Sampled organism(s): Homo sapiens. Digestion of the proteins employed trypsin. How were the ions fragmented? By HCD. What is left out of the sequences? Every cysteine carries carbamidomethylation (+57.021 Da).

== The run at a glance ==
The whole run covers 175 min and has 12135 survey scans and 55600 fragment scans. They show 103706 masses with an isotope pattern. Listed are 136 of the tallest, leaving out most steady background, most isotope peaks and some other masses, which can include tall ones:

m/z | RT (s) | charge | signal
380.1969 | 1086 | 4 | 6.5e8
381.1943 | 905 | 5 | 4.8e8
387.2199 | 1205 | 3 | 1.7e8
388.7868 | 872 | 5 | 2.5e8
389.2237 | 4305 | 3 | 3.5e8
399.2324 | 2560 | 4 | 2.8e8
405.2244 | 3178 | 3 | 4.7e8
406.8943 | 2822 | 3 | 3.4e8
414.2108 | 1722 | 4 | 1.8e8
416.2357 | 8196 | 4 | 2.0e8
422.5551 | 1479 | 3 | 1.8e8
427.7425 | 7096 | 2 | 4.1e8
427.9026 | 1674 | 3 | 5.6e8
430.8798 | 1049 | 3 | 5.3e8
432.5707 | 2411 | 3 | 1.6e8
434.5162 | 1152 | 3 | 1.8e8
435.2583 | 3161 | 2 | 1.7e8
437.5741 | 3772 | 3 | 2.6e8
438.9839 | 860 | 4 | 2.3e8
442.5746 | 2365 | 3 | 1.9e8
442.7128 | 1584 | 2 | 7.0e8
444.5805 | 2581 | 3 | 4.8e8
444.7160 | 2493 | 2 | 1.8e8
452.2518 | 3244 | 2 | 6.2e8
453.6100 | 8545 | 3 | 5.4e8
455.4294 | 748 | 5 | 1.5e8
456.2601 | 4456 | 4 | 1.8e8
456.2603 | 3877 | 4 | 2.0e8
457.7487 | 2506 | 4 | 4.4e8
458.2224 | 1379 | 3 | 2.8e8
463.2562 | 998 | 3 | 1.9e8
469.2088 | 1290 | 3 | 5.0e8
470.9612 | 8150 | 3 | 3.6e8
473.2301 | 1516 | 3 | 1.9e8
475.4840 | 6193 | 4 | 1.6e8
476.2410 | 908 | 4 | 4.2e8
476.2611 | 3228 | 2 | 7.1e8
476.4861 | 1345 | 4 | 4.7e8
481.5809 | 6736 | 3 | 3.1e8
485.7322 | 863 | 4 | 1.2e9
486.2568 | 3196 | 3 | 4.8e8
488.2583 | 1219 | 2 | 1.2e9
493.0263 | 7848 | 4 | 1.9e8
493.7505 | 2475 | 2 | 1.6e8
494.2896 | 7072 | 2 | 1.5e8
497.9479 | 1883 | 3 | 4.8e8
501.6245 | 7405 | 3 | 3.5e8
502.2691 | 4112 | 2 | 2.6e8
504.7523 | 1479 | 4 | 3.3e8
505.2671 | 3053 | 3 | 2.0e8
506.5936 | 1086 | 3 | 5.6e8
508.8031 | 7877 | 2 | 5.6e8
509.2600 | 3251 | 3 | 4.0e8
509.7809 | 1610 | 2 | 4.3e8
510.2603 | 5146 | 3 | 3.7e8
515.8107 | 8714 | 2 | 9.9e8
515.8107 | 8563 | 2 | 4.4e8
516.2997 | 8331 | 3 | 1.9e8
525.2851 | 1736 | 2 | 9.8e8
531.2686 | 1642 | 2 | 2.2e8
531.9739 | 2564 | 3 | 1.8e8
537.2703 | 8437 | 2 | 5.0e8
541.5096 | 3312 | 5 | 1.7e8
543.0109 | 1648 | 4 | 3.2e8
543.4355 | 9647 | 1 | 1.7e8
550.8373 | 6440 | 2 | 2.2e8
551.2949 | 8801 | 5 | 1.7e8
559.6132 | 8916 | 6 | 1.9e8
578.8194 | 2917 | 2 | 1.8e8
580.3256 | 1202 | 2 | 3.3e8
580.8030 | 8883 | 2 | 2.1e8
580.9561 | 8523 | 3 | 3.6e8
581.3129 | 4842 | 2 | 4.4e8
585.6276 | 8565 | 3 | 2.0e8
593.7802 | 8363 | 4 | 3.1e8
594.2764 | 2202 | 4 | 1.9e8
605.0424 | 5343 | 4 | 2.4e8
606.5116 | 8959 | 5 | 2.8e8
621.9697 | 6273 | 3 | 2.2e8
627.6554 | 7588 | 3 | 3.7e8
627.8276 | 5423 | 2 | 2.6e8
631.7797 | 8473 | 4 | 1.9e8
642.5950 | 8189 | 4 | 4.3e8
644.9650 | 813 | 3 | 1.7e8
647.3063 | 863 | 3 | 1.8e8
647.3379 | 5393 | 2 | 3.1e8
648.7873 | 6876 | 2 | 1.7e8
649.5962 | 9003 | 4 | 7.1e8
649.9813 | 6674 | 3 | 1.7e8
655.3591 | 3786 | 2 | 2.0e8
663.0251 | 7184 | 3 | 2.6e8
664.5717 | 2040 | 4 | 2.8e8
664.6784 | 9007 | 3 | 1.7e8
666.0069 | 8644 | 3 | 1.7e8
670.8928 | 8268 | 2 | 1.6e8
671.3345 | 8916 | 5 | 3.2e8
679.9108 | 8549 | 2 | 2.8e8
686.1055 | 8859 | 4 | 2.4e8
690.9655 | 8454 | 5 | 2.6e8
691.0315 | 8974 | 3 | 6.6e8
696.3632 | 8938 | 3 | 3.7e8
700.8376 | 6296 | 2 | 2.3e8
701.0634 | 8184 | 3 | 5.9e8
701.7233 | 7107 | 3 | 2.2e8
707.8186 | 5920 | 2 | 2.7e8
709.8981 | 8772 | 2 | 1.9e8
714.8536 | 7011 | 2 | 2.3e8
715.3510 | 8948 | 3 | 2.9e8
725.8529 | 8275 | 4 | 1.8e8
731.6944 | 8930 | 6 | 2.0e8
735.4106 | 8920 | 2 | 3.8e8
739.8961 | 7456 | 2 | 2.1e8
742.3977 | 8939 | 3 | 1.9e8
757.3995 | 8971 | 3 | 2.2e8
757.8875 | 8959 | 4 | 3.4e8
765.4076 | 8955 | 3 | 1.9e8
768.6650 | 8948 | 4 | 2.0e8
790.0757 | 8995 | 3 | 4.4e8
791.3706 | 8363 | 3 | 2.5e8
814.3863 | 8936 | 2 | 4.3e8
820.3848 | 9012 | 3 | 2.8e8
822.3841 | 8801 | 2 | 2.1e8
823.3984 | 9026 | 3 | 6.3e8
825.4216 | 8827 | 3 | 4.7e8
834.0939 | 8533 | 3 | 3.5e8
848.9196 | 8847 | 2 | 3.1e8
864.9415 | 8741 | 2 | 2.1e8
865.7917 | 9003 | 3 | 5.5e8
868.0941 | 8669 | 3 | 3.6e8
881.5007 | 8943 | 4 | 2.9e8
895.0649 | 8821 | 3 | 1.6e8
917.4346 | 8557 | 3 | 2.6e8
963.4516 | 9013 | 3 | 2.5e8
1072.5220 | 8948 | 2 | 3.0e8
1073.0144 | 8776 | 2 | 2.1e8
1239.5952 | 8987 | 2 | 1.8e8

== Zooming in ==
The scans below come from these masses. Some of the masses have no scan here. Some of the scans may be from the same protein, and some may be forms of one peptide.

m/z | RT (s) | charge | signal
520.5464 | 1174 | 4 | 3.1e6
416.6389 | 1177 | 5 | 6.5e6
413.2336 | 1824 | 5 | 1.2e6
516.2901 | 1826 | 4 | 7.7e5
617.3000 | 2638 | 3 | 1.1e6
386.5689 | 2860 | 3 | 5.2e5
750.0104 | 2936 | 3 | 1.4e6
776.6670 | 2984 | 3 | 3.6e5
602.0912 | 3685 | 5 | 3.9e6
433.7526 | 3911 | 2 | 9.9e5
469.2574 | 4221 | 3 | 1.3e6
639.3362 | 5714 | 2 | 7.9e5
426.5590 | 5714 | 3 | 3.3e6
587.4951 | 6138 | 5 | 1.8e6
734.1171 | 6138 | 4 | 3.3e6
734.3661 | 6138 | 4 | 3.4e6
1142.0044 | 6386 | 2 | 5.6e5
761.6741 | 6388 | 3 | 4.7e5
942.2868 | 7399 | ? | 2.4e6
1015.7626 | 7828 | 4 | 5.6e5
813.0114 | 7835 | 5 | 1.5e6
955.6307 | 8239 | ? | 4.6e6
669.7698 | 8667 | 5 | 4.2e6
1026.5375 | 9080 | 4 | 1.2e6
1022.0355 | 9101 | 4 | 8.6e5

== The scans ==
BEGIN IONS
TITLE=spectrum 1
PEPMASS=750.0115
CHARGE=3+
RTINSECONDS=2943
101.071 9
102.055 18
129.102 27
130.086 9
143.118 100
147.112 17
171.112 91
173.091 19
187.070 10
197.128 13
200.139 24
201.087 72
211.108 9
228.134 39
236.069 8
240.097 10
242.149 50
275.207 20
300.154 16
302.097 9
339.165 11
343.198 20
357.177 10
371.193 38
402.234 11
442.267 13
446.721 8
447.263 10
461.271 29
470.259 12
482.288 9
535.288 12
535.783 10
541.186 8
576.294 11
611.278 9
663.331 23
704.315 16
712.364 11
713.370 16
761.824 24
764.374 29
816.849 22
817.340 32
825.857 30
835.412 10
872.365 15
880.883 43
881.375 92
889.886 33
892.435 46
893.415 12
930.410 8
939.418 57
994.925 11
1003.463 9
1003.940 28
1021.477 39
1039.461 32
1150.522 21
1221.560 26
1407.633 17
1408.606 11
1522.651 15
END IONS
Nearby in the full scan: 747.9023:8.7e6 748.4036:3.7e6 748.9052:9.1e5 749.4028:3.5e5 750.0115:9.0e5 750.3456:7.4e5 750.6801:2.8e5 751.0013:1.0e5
Shortlist:
1) GLAEVQQDGEAEEGATSDGEKK	secure
From: A-kinase anchor protein 12 (AKAP12, Q02952)
Peaks accounted for: 147.112 y1, 275.207 y2, 461.271 y4, 576.294 y5, 663.331 y6, 764.374 y7, 835.412 y8, 892.435 y9, 446.721 y9^2, 1021.477 y10, 1150.522 y11, 1221.560 y12, 611.278 y12^2, 1407.633 y14, 704.315 y14^2, 1522.651 y15, 761.824 y15^2, 825.857 y16^2, 889.886 y17^2, 939.418 y18^2, 1003.940 y19^2, 1039.461 y20^2, 171.112 b2, 242.149 b3, 371.193 b4, 470.259 b5, 129.102 y1-H2O, 130.086 y1-NH3, 1003.463 y10-H2O, 816.849 y16-H2O^2, 817.340 y16-NH3^2, 880.883 y17-H2O^2, 881.375 y17-NH3^2, 930.410 y18-H2O^2, 994.925 y19-H2O^2, 143.118 a2, 343.198 a4, 442.267 a5, 173.091 internal AT, 187.070 internal GE, 200.139 internal VQ-CO, 201.087 internal AE, 228.134 internal VQ, 300.154 internal AEV, 302.097 internal DGE, 339.165 internal EVQ-H2O, 357.177 internal EVQ, 101.071 imm Q, 102.055 imm E

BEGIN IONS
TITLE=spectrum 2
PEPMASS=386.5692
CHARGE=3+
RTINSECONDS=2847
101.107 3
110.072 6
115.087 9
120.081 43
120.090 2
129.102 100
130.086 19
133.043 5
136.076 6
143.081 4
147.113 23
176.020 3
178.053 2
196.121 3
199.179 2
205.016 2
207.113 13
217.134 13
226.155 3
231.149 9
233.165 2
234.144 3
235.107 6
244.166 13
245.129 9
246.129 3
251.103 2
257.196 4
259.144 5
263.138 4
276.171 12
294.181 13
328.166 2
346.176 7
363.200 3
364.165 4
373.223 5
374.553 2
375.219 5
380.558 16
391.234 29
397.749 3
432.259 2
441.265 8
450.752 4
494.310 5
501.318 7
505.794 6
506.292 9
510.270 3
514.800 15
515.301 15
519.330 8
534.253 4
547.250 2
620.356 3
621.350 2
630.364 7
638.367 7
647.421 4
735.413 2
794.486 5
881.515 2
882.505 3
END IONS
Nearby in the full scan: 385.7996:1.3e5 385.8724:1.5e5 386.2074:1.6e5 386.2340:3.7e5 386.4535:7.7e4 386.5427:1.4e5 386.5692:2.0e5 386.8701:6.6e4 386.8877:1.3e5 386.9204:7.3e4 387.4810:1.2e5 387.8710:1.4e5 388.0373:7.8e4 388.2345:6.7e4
Shortlist:
1) KFSFKKPFK as its M+1 isotope	secure
From: MARCKS-related protein (MARCKSL1, P49006)
Peaks accounted for: 147.113 y1, 294.181 y2, 391.234 y3, 196.121 y3^2, 519.330 y4, 647.421 y5, 794.486 y6, 397.749 y6^2, 881.515 y7, 441.265 y7^2, 514.800 y8^2, 276.171 b2, 363.200 b3, 510.270 b4, 638.367 b5, 432.259 b7^2, 505.794 b8^2, 129.102 y1-H2O, 130.086 y1-NH3, 373.223 y3-H2O, 501.318 y4-H2O, 506.292 y8-NH3^2, 259.144 b2-NH3, 346.176 b3-NH3, 620.356 b5-H2O, 375.219 b6-NH3^2, 101.107 a1, 380.558 precursor-NH3^3, 207.113 internal FS-CO, 217.134 internal PF-CO, 226.155 internal KP, 235.107 internal FS, 245.129 internal PF, 257.196 internal KK, 120.081 imm F, 515.301 y8^2+i

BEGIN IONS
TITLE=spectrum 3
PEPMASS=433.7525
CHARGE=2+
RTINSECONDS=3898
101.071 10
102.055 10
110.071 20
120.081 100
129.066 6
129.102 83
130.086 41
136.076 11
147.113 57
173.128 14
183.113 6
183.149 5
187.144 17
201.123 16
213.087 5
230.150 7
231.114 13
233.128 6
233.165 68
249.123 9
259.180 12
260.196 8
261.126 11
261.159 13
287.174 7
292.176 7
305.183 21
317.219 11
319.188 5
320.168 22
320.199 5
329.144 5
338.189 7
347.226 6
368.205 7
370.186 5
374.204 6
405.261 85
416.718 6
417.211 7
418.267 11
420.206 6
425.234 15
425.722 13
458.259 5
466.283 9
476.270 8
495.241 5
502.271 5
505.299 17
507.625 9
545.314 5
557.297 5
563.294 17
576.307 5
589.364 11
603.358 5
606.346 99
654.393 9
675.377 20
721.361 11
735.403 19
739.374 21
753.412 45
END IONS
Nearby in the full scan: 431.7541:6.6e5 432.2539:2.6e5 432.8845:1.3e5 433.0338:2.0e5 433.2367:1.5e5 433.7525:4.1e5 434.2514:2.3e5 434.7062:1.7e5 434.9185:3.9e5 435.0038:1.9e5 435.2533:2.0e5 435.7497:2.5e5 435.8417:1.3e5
Shortlist:
1) LFTSTGLK	secure
From: A-kinase anchor protein 12 (AKAP12, Q02952)
Peaks accounted for: 147.113 y1, 260.196 y2, 317.219 y3, 418.267 y4, 505.299 y5, 606.346 y6, 753.412 y7, 261.159 b2, 129.102 y1-H2O, 130.086 y1-NH3, 201.123 y4-NH3^2, 735.403 y7-H2O, 368.205 y7-H2O^2, 233.165 a2, 425.234 precursor-NH3^2, 231.114 internal FT-H2O, 249.123 internal FT, 120.081 imm F

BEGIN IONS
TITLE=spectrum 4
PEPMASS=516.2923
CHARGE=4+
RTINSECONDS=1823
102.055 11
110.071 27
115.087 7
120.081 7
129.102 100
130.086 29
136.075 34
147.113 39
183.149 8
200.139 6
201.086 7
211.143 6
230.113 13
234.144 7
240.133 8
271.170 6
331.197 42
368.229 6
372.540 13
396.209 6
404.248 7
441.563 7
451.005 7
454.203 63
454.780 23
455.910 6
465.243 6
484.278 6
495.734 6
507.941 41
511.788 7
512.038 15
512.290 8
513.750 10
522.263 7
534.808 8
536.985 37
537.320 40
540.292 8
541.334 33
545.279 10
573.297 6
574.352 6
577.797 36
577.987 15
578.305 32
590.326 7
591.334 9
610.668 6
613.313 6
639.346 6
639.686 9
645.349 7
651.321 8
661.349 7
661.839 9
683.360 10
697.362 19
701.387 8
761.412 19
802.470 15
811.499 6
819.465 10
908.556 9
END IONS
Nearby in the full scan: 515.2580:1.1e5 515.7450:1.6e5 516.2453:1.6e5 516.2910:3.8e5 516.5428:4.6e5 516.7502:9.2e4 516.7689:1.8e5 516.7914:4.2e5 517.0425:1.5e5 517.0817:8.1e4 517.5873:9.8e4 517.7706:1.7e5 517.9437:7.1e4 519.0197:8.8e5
Shortlist:
1) (pyro)-QRADSRESLKPAAKPLPSK	secure
From: Microtubule-associated protein 1B (MAP1B, P46821)
Peaks accounted for: 147.113 y1, 234.144 y2, 331.197 y3, 541.334 y5, 271.170 y5^2, 811.499 y8, 908.556 y9, 454.780 y9^2, 536.985 y15^3, 454.203 b4, 513.750 b9^2, 577.797 b10^2, 661.839 b12^2, 441.563 b12^3, 697.362 b13^2, 465.243 b13^3, 761.412 b14^2, 507.941 b14^3, 540.292 b15^3, 577.987 b16^3, 639.346 b18^3, 129.102 y1-H2O, 130.086 y1-NH3, 511.788 precursor-H2O^4, 512.038 precursor-NH3^4, 183.149 internal PL-CO, 200.139 internal AK, 211.143 internal PL, 240.133 internal PAA, 368.229 internal KPAA, 102.055 imm E, 512.290 precursor-NH3^4+i, 537.320 y15^3+i, 639.686 b18^3+i

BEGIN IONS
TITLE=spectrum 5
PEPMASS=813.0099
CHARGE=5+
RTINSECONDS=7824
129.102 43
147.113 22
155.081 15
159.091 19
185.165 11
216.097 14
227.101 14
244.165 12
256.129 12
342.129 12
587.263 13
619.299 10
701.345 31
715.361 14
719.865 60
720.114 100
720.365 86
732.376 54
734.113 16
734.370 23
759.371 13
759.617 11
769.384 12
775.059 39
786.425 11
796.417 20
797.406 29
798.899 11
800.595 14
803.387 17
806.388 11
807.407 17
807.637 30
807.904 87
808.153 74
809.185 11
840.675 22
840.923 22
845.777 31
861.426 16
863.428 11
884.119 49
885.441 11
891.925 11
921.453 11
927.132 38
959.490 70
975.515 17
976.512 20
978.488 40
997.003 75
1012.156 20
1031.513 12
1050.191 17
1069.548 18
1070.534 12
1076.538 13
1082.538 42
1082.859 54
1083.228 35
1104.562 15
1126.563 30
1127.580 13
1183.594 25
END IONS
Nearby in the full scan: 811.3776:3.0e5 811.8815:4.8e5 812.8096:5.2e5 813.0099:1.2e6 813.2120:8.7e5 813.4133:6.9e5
Shortlist:
1) VKEESQLPGTGGPEDVLQPVQRAEAERPEEQAEASGLK as its M+2 isotope	favoured
2) VKEESQLPGTGGPEDVLQ(deam)PVQRAEAERPEEQAEASGLK as its M+1 isotope	outside chance
3) VKEESQLPGTGGPEDVLQPVQRAEAERPEEQ(deam)AEASGLK as its M+1 isotope	outside chance
4) VKEESQLPGTGGPEDVLQPVQ(deam)RAEAERPEEQAEASGLK as its M+1 isotope	outside chance
From: A-kinase anchor protein 12 (AKAP12, Q02952)
Peaks accounted for, assuming the first: 147.113 y1, 732.376 y20^3, 775.059 y21^3, 845.777 y23^3, 884.119 y24^3, 927.132 y25^3, 959.490 y26^3, 978.488 y27^3, 1050.191 y30^3, 1082.538 y31^3, 701.345 b6, 1069.548 b10, 1126.563 b11, 1183.594 b12, 129.102 y1-H2O, 796.417 b7-H2O, 797.406 b7-NH3, 803.387 b16-H2O^2, 216.097 internal GTG, 256.129 internal PGT, 342.129 internal PED

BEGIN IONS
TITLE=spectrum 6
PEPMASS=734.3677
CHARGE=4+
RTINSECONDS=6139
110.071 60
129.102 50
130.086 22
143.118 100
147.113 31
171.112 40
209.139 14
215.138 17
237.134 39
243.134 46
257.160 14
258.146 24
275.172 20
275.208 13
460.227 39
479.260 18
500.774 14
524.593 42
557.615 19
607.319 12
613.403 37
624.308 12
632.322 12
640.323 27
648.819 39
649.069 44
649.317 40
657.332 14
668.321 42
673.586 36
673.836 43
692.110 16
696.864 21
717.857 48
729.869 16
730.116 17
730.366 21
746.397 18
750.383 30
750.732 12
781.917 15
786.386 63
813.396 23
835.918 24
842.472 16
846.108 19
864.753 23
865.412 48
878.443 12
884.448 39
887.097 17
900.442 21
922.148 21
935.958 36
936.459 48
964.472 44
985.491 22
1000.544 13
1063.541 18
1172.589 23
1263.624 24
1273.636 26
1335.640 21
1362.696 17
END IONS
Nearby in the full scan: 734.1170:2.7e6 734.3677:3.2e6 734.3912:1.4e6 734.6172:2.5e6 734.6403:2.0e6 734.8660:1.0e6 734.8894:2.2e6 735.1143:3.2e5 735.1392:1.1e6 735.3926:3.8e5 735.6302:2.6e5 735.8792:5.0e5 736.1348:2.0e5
Shortlist:
1) IEVHQEEVVAEVHVSTVEERTEEQK as its M+1 isotope	secure
From: A-kinase anchor protein 12 (AKAP12, Q02952)
Peaks accounted for: 147.113 y1, 275.172 y2, 460.227 y7^2, 1335.640 y11, 668.321 y11^2, 717.857 y12^2, 786.386 y13^2, 524.593 y13^3, 835.918 y14^2, 557.615 y14^3, 900.442 y15^2, 935.958 y16^2, 624.308 y16^3, 985.491 y17^2, 657.332 y17^3, 864.753 y22^3, 648.819 y22^4, 673.586 y23^4, 243.134 b2, 479.260 b4, 607.319 b5, 964.472 b8, 1063.541 b9, 1263.624 b11, 1362.696 b12, 750.383 b13^2, 887.097 b23^3, 129.102 y1-H2O, 130.086 y1-NH3, 257.160 y2-H2O, 258.146 y2-NH3, 215.138 a2, 143.118 internal VA-CO, 171.112 internal VA, 209.139 internal VH-CO, 237.134 internal VH, 110.071 imm H, 649.069 y22^4+i, 649.317 y22^4+2i, 673.836 y23^4+i, 936.459 y16^2+i

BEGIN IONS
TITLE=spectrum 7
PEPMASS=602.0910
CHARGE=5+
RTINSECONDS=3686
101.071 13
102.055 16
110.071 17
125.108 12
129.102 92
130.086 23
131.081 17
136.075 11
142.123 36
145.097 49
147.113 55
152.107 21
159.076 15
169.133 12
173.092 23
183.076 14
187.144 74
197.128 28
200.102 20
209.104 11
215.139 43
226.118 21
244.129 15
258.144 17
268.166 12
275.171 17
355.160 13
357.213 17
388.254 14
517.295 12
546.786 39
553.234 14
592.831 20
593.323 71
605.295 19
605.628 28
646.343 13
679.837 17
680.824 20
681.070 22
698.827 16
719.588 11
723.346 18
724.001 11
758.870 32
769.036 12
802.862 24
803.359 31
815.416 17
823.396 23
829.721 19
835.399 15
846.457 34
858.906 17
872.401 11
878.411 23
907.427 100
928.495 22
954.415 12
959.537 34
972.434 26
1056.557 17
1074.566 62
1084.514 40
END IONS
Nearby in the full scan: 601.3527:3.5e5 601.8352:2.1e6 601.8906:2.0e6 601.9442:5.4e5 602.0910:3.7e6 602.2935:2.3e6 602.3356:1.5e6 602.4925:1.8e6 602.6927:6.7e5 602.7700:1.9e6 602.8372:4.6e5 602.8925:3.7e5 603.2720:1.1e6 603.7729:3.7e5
Shortlist:
1) LTASEQAHPQEPAESAHEPRLSAEYEK as its M+1 isotope	probable
From: A-kinase anchor protein 12 (AKAP12, Q02952)
Peaks accounted for: 147.113 y1, 546.786 y9^2, 679.837 y11^2, 758.870 y13^2, 823.396 y14^2, 858.906 y15^2, 605.295 y16^3, 1084.514 y19^2, 723.346 y19^3, 769.036 y20^3, 835.399 y22^3, 878.411 y23^3, 215.139 b2, 680.824 b13^2, 129.102 y1-H2O, 130.086 y1-NH3, 258.144 y2-H2O, 197.128 b2-H2O, 268.166 b3-H2O, 187.144 a2, 131.081 internal AS-CO, 145.097 internal TA-CO, 159.076 internal AS, 173.092 internal TA, 200.102 internal QA, 209.104 internal AH, 226.118 internal PQ, 355.160 internal PQE, 101.071 imm Q, 102.055 imm E, 110.071 imm H, 136.075 imm Y, 605.628 y16^3+i

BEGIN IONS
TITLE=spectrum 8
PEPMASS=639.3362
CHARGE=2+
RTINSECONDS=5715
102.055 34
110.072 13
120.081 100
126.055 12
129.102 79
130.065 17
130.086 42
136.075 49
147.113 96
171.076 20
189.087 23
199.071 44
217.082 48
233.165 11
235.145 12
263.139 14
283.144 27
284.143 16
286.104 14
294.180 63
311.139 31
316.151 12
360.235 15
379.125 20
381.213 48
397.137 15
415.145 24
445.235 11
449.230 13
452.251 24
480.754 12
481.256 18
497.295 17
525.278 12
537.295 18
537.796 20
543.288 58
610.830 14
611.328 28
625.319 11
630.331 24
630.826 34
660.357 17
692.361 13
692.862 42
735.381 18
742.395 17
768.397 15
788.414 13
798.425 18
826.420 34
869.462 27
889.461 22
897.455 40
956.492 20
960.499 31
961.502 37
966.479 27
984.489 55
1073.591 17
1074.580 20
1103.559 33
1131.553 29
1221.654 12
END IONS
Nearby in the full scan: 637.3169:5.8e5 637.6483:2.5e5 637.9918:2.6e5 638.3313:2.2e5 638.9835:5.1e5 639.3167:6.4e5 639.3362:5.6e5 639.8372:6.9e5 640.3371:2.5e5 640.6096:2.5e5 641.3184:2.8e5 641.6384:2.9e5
Shortlist:
1) REGVTPWASFK	secure
From: A-kinase anchor protein 12 (AKAP12, Q02952)
Peaks accounted for: 147.113 y1, 294.180 y2, 381.213 y3, 452.251 y4, 735.381 y6, 543.288 b5, 826.420 b7, 897.455 b8, 449.230 b8^2, 984.489 b9, 1131.553 b10, 129.102 y1-H2O, 130.086 y1-NH3, 1103.559 y10-H2O, 525.278 b5-H2O, 263.139 b5-H2O^2, 966.479 b9-H2O, 798.425 a7, 869.462 a8, 956.492 a9, 630.331 precursor-H2O^2, 630.826 precursor-NH3^2, 102.055 imm E, 120.081 imm F
Further peaks fit a co-eluting peptide: ESSEVYFLATQYHGRK, 3+, precursor 638.98. Ions: 217.082 b2, 360.235 y3, 497.295 y4, 660.357 y5, 788.414 y6, 889.461 y7, 960.499 y8

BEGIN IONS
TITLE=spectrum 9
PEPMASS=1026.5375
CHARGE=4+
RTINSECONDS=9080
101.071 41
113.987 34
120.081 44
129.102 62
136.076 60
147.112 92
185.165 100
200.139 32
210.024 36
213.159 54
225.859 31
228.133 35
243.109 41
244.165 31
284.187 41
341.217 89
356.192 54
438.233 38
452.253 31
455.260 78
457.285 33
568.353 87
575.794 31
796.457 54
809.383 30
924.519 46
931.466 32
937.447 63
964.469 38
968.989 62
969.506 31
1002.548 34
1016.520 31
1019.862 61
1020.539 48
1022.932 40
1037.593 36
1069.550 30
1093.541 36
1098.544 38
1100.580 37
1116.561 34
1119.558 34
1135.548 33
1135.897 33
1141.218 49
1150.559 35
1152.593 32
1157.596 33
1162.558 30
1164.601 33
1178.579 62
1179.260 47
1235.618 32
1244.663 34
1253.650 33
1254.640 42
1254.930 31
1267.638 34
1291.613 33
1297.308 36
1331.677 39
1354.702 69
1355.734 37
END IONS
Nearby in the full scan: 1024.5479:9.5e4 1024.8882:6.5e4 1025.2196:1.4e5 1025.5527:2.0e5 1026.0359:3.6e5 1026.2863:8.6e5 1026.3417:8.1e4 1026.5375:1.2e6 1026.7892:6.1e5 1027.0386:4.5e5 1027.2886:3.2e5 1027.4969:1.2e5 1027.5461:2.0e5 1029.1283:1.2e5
Shortlist:
1) LVQNIIQTAVDQFVRTEETATEM(ox)LTSELQTQAHVIK as its M+2 isotope	probable
From: A-kinase anchor protein 12 (AKAP12, Q02952)
Peaks accounted for: 147.112 y1, 284.187 y5^2, 796.457 y7, 924.519 y8, 1037.593 y9, 452.253 y12^3, 969.506 y25^3, 1178.579 y31^3, 213.159 b2, 341.217 b3, 455.260 b4, 568.353 b5, 129.102 y1-H2O, 438.233 b4-NH3, 1235.618 b22-NH3^2, 185.165 a2, 356.192 internal QNI, 101.071 imm Q, 120.081 imm F

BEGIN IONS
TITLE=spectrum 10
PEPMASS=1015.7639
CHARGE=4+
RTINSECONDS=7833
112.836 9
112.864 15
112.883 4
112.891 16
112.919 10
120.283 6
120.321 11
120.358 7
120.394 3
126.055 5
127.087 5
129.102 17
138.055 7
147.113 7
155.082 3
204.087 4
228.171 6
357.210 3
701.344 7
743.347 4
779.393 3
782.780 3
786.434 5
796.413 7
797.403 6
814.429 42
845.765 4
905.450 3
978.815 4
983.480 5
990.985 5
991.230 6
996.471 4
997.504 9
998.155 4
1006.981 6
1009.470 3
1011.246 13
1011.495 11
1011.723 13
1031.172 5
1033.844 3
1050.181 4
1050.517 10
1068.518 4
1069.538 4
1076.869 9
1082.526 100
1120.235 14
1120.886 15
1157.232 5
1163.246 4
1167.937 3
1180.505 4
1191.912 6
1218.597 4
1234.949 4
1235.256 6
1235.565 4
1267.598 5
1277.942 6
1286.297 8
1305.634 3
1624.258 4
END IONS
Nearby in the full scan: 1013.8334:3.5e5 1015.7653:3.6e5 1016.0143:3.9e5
Shortlist:
1) VKEESQLPGTGGPEDVLQPVQRAEAERPEEQAEASGLK as its M+1 isotope	probable
From: A-kinase anchor protein 12 (AKAP12, Q02952)
Peaks accounted for: 147.113 y1, 1218.597 y22^2, 845.765 y23^3, 997.504 y28^3, 1031.172 y29^3, 1050.181 y30^3, 1082.526 y31^3, 1120.235 y32^3, 1191.912 y34^3, 1234.949 y35^3, 1277.942 y36^3, 228.171 b2, 357.210 b3, 701.344 b6, 814.429 b7, 1069.538 b10, 129.102 y1-H2O, 990.985 y18-H2O^2, 796.413 b7-H2O, 797.403 b7-NH3, 786.434 a7, 1011.246 precursor-NH3^4, 127.087 internal PG-CO, 155.082 internal PG, 1011.495 precursor-NH3^4+i, 1050.517 y30^3+i

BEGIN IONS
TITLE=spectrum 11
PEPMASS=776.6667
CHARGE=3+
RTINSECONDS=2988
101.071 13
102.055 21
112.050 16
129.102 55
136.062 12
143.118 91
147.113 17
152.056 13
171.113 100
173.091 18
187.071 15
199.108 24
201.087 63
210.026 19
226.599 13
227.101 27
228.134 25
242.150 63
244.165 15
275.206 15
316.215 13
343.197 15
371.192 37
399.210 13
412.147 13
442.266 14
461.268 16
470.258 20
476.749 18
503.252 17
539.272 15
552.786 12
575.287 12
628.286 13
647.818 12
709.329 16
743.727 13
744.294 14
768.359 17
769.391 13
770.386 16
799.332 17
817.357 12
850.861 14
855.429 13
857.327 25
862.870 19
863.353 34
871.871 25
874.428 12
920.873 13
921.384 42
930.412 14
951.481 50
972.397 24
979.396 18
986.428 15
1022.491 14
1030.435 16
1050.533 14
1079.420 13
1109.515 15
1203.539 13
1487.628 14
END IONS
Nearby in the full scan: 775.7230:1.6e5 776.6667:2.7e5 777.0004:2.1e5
Against scan 1, this peptide measures about 79.97 Da heavier. Recurring here: that scan's b2, b3, b4, b5, y1, y2 and y4. Shifted by that mass, divided by the ion's charge: that scan's y9 to 972.397, y14^2 to 744.294, y18^2 to 979.396, y20^2 to 1079.420.
Shortlist:
1) GLAEVQQDGEAEEGATS(ph)DGEKK	uncertain
2) GLAEVQQDGEAEEGAT(ph)SDGEKK	outside chance
From: A-kinase anchor protein 12 (AKAP12, Q02952)
Peaks accounted for, assuming the first: 147.113 y1, 275.206 y2, 461.268 y4, 972.397 y9, 744.294 y14^2, 979.396 y18^2, 1079.420 y20^2, 171.113 b2, 242.150 b3, 371.192 b4, 470.258 b5, 129.102 y1-H2O, 874.428 y9-H3PO4, 1203.539 y12-H3PO4, 857.327 y16-NH3^2, 920.873 y17-H2O^2, 930.412 y18-H3PO4^2, 1030.435 y20-H3PO4^2, 143.118 a2, 343.197 a4, 442.266 a5, 101.071 imm Q, 102.055 imm E

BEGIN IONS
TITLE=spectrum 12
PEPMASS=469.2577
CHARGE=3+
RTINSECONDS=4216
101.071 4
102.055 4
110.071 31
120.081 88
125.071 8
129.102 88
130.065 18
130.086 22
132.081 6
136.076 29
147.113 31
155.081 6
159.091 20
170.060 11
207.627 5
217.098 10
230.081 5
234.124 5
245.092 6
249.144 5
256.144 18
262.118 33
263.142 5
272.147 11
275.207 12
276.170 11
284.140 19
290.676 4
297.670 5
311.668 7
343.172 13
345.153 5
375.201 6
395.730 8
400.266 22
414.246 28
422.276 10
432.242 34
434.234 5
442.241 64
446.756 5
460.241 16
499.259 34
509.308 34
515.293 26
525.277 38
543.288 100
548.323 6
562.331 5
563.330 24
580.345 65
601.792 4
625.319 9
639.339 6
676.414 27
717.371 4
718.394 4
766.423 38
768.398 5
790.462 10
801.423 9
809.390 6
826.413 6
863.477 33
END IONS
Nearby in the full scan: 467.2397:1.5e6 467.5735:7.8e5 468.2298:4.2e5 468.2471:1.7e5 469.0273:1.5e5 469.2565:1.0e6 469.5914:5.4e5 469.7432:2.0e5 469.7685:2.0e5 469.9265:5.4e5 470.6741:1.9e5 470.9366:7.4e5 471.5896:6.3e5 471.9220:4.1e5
Compared with scan 8, the neutral mass is about 128.09 Da heavier. Shared peaks include that scan's b5, b7 and y1. Shifted by that mass: scan 8's y2 to 422.276 (y3 here), y3 to 509.308 (y4 here), y4 to 580.345 (y5 here), y6 to 863.477 (y7 here).
Shortlist:
1) REGVTPWASFKK	secure
From: A-kinase anchor protein 12 (AKAP12, Q02952)
Peaks accounted for: 147.113 y1, 275.207 y2, 422.276 y3, 509.308 y4, 580.345 y5, 290.676 y5^2, 766.423 y6, 863.477 y7, 432.242 y7^2, 343.172 b3, 442.241 b4, 543.288 b5, 272.147 b5^2, 826.413 b7, 129.102 y1-H2O, 130.086 y1-NH3, 562.331 y5-H2O, 375.201 y6-NH3^2, 525.277 b5-H2O, 263.142 b5-H2O^2, 311.668 b6-H2O^2, 809.390 b7-NH3, 414.246 a4, 515.293 a5, 256.144 internal PW-CO, 276.170 internal FK, 284.140 internal PW, 345.153 internal WAS, 717.371 internal PWASFK, 102.055 imm E, 120.081 imm F, 159.091 imm W

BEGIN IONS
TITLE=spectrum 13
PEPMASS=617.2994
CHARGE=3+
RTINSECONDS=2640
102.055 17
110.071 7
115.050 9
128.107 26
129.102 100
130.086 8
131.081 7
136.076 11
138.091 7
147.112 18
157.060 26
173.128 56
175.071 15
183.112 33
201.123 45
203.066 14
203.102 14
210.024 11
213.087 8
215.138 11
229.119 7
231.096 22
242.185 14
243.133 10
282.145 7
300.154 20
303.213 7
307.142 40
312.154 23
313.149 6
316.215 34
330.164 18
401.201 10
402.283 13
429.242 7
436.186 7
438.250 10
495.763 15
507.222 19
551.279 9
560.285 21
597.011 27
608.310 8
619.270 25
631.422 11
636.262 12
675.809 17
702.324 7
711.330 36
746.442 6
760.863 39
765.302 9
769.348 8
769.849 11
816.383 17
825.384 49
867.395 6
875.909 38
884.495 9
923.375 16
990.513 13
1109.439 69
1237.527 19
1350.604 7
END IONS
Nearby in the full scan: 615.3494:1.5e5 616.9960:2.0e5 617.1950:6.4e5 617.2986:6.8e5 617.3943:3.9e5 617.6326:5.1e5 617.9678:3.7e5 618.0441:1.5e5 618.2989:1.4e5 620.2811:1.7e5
Shortlist:
1) VTEVALKGEGTEEAECK	secure
From: A-kinase anchor protein 12 (AKAP12, Q02952)
Peaks accounted for: 147.112 y1, 307.142 y2, 436.186 y3, 507.222 y4, 636.262 y5, 765.302 y6, 923.375 y8, 1109.439 y10, 1237.527 y11, 619.270 y11^2, 1350.604 y12, 675.809 y12^2, 711.330 y13^2, 760.863 y14^2, 825.384 y15^2, 875.909 y16^2, 201.123 b2, 330.164 b3, 129.102 y1-H2O, 130.086 y1-NH3, 702.324 y13-H2O^2, 816.383 y15-H2O^2, 867.395 y16-NH3^2, 183.112 b2-H2O, 312.154 b3-H2O, 173.128 a2, 203.102 internal TE-CO, 213.087 internal TE-H2O, 229.119 internal EV, 231.096 internal TE, 242.185 internal LK, 282.145 internal EVA-H2O, 300.154 internal EVA, 401.201 internal TEVA, 102.055 imm E

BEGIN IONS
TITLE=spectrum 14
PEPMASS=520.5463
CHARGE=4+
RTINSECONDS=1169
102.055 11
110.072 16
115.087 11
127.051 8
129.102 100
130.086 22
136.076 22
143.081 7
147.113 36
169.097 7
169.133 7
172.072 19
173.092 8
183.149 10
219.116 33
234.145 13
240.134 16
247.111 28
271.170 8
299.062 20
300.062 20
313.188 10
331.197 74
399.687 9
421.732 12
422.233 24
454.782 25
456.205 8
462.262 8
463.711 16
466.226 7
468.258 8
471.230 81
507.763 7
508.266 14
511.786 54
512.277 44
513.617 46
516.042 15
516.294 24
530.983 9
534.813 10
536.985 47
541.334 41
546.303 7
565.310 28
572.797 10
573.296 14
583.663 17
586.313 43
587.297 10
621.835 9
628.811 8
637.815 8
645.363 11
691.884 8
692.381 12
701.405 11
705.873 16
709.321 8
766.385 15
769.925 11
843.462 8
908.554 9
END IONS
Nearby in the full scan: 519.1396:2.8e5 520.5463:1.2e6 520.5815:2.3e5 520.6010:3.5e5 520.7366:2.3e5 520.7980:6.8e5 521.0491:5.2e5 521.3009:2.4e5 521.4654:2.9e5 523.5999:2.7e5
Compared with scan 4, this peptide measures about 17.02 Da heavier. Recurring here: scan 4's y1, y2, y3, y5, y5^2, y9, y9^2 and y15^3. Shifted by that mass, divided by the ion's charge: scan 4's b4 to 471.230, b10^2 to 586.313, b13^2 to 705.873, b14^2 to 769.925, b14^3 to 513.617.
Shortlist:
1) QRADSRESLKPAAKPLPSK	probable
From: Microtubule-associated protein 1B (MAP1B, P46821)
Peaks accounted for: 147.113 y1, 234.145 y2, 331.197 y3, 541.334 y5, 271.170 y5^2, 908.554 y9, 454.782 y9^2, 536.985 y15^3, 471.230 b4, 586.313 b10^2, 705.873 b13^2, 769.925 b14^2, 513.617 b14^3, 583.663 b16^3, 129.102 y1-H2O, 130.086 y1-NH3, 313.188 y3-H2O, 516.042 precursor-H2O^4, 516.294 precursor-NH3^4, 115.087 internal AA-CO, 143.081 internal AA, 169.097 internal PA, 240.134 internal PAA, 102.055 imm E

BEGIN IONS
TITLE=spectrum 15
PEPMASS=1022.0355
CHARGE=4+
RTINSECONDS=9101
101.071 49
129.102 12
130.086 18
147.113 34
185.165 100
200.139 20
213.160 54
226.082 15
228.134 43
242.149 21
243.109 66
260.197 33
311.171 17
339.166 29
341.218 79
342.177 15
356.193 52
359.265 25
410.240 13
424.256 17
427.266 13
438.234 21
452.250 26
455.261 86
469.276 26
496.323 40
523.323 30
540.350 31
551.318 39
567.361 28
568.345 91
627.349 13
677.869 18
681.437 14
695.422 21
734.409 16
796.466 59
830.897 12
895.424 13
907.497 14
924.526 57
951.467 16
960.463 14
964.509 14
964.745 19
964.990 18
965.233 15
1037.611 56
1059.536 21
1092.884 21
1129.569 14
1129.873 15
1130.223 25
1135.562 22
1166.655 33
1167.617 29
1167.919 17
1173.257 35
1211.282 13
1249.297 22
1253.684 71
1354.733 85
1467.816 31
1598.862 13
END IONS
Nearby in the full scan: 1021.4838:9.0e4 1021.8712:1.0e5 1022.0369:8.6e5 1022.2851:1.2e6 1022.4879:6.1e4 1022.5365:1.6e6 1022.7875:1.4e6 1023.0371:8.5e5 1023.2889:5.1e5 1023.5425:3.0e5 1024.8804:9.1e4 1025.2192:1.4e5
Shortlist:
1) LVQNIIQTAVDQFVRTEETATEMLTSELQTQAHVIK	secure
From: A-kinase anchor protein 12 (AKAP12, Q02952)
Peaks accounted for: 147.113 y1, 260.197 y2, 359.265 y3, 496.323 y4, 567.361 y5, 695.422 y6, 796.466 y7, 924.526 y8, 1037.611 y9, 1166.655 y10, 1253.684 y11, 627.349 y11^2, 1354.733 y12, 677.869 y12^2, 452.250 y12^3, 1467.816 y13, 734.409 y13^2, 1598.862 y14, 1092.884 y29^3, 1135.562 y30^3, 1173.257 y31^3, 213.160 b2, 341.218 b3, 455.261 b4, 568.345 b5, 129.102 y1-H2O, 130.086 y1-NH3, 907.497 y8-NH3, 438.234 b4-NH3, 551.318 b5-NH3, 185.165 a2, 427.266 a4, 540.350 a5, 200.139 internal VQ-CO, 228.134 internal VQ, 242.149 internal IQ, 243.109 internal QN, 342.177 internal VQN, 356.193 internal QNI, 469.276 internal QNII, 101.071 imm Q

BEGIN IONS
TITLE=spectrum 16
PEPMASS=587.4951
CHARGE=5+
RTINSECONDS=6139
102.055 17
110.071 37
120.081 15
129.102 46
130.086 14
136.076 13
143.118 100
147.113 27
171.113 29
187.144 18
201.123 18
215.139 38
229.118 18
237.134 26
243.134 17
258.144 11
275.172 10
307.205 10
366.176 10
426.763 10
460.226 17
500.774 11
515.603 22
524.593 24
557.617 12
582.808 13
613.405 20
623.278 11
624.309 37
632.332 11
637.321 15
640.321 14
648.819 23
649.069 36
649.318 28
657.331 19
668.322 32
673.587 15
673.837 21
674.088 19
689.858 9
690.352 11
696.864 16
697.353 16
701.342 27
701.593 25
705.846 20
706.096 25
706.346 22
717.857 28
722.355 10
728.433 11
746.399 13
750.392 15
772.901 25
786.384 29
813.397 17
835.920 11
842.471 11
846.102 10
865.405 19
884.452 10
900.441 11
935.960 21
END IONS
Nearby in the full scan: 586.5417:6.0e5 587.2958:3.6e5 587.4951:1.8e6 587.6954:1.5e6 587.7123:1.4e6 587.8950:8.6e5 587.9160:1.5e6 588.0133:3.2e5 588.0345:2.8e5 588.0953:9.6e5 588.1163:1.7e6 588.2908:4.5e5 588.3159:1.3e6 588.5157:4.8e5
Shortlist:
1) IEVHQEEVVAEVHVSTVEERTEEQK	secure
From: A-kinase anchor protein 12 (AKAP12, Q02952)
Peaks accounted for: 147.113 y1, 275.172 y2, 460.226 y7^2, 668.322 y11^2, 717.857 y12^2, 786.384 y13^2, 524.593 y13^3, 835.920 y14^2, 557.617 y14^3, 900.441 y15^2, 935.960 y16^2, 624.309 y16^3, 657.331 y17^3, 690.352 y18^3, 243.134 b2, 865.405 b7, 129.102 y1-H2O, 130.086 y1-NH3, 258.144 y2-NH3, 215.139 a2, 366.176 internal EVH, 102.055 imm E, 110.071 imm H

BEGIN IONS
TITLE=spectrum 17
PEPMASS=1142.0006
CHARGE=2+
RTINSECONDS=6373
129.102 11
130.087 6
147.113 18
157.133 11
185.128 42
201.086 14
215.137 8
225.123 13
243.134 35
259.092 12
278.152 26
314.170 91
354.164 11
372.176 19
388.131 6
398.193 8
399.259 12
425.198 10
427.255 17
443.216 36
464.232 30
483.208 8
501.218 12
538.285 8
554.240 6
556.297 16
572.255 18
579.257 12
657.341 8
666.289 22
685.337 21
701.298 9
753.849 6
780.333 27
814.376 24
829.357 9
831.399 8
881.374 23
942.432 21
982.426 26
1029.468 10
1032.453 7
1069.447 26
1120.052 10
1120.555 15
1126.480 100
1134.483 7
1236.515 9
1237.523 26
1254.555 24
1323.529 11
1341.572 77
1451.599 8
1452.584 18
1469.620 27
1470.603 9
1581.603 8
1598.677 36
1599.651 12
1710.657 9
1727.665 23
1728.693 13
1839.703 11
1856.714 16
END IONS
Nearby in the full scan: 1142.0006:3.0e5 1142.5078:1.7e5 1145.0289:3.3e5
Shortlist:
1) IAELEEEQSQGSTTNSDWMK	probable
From: Microtubule-associated protein 1B (MAP1B, P46821)
Peaks accounted for: 147.113 y1, 278.152 y2, 464.232 y3, 579.257 y4, 666.289 y5, 780.333 y6, 881.374 y7, 982.426 y8, 1069.447 y9, 1126.480 y10, 1341.572 y12, 1469.620 y13, 1598.677 y14, 185.128 b2, 314.170 b3, 427.255 b4, 556.297 b5, 685.337 b6, 814.376 b7, 942.432 b8, 1029.468 b9, 129.102 y1-H2O, 130.087 y1-NH3, 1236.515 y11-H2O, 1237.523 y11-NH3, 538.285 b5-H2O, 157.133 a2, 399.259 a4, 657.341 a6, 201.086 internal AE, 215.137 internal EL-CO, 225.123 internal EL-H2O, 243.134 internal EL, 259.092 internal EE, 354.164 internal ELE-H2O, 372.176 internal ELE, 388.131 internal EEE, 501.218 internal ELEE

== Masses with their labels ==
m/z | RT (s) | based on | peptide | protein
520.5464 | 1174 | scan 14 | QRADSRESLKPAAKPLPSK | MAP1B
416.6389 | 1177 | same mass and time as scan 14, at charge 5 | QRADSRESLKPAAKPLPSK | MAP1B
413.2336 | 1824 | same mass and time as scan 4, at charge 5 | (pyro)-QRADSRESLKPAAKPLPSK | MAP1B
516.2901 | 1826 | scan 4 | (pyro)-QRADSRESLKPAAKPLPSK | MAP1B
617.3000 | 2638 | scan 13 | VTEVALKGEGTEEAECK | AKAP12
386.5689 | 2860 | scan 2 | KFSFKKPFK as its M+1 isotope | MARCKSL1
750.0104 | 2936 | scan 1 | GLAEVQQDGEAEEGATSDGEKK | AKAP12
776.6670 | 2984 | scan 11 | GLAEVQQDGEAEEGATS(ph)DGEKK (site uncertain) | AKAP12
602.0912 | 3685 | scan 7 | LTASEQAHPQEPAESAHEPRLSAEYEK as its M+1 isotope | AKAP12
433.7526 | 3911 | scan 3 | LFTSTGLK | AKAP12
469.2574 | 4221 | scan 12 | REGVTPWASFKK | AKAP12
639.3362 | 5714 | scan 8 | REGVTPWASFK | AKAP12
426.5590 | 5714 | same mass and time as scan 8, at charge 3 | REGVTPWASFK | AKAP12
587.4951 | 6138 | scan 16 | IEVHQEEVVAEVHVSTVEERTEEQK | AKAP12
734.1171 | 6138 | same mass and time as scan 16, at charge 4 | IEVHQEEVVAEVHVSTVEERTEEQK | AKAP12
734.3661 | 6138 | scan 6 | IEVHQEEVVAEVHVSTVEERTEEQK as its M+1 isotope | AKAP12
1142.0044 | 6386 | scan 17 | IAELEEEQSQGSTTNSDWMK | MAP1B
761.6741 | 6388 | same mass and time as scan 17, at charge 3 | IAELEEEQSQGSTTNSDWMK | MAP1B
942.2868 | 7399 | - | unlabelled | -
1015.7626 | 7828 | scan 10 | VKEESQLPGTGGPEDVLQPVQRAEAERPEEQAEASGLK as its M+1 isotope | AKAP12
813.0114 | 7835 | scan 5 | VKEESQLPGTGGPEDVLQPVQRAEAERPEEQAEASGLK as its M+2 isotope (uncertain) | AKAP12
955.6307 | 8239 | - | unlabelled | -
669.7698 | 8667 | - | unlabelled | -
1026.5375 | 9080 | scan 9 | LVQNIIQTAVDQFVRTEETATEM(ox)LTSELQTQAHVIK as its M+2 isotope | AKAP12
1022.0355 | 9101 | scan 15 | LVQNIIQTAVDQFVRTEETATEMLTSELQTQAHVIK | AKAP12

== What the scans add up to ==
- Scans 1, 3, 5, 6, 7, 8, 9, 10, 11, 12, 13, 15 and 16: 9 peptides of A-kinase anchor protein 12 (AKAP12, Q02952). These scans cover residues 350-376, 408-432, 519-526, 582-615, 1050-1087, 1299-1315 and 1549-1584 of its 1782 residues.
- Scans 4, 14 and 17: 2 peptides of Microtubule-associated protein 1B (MAP1B, P46821). These scans cover residues 328-347 and 537-555 of its 2468 residues.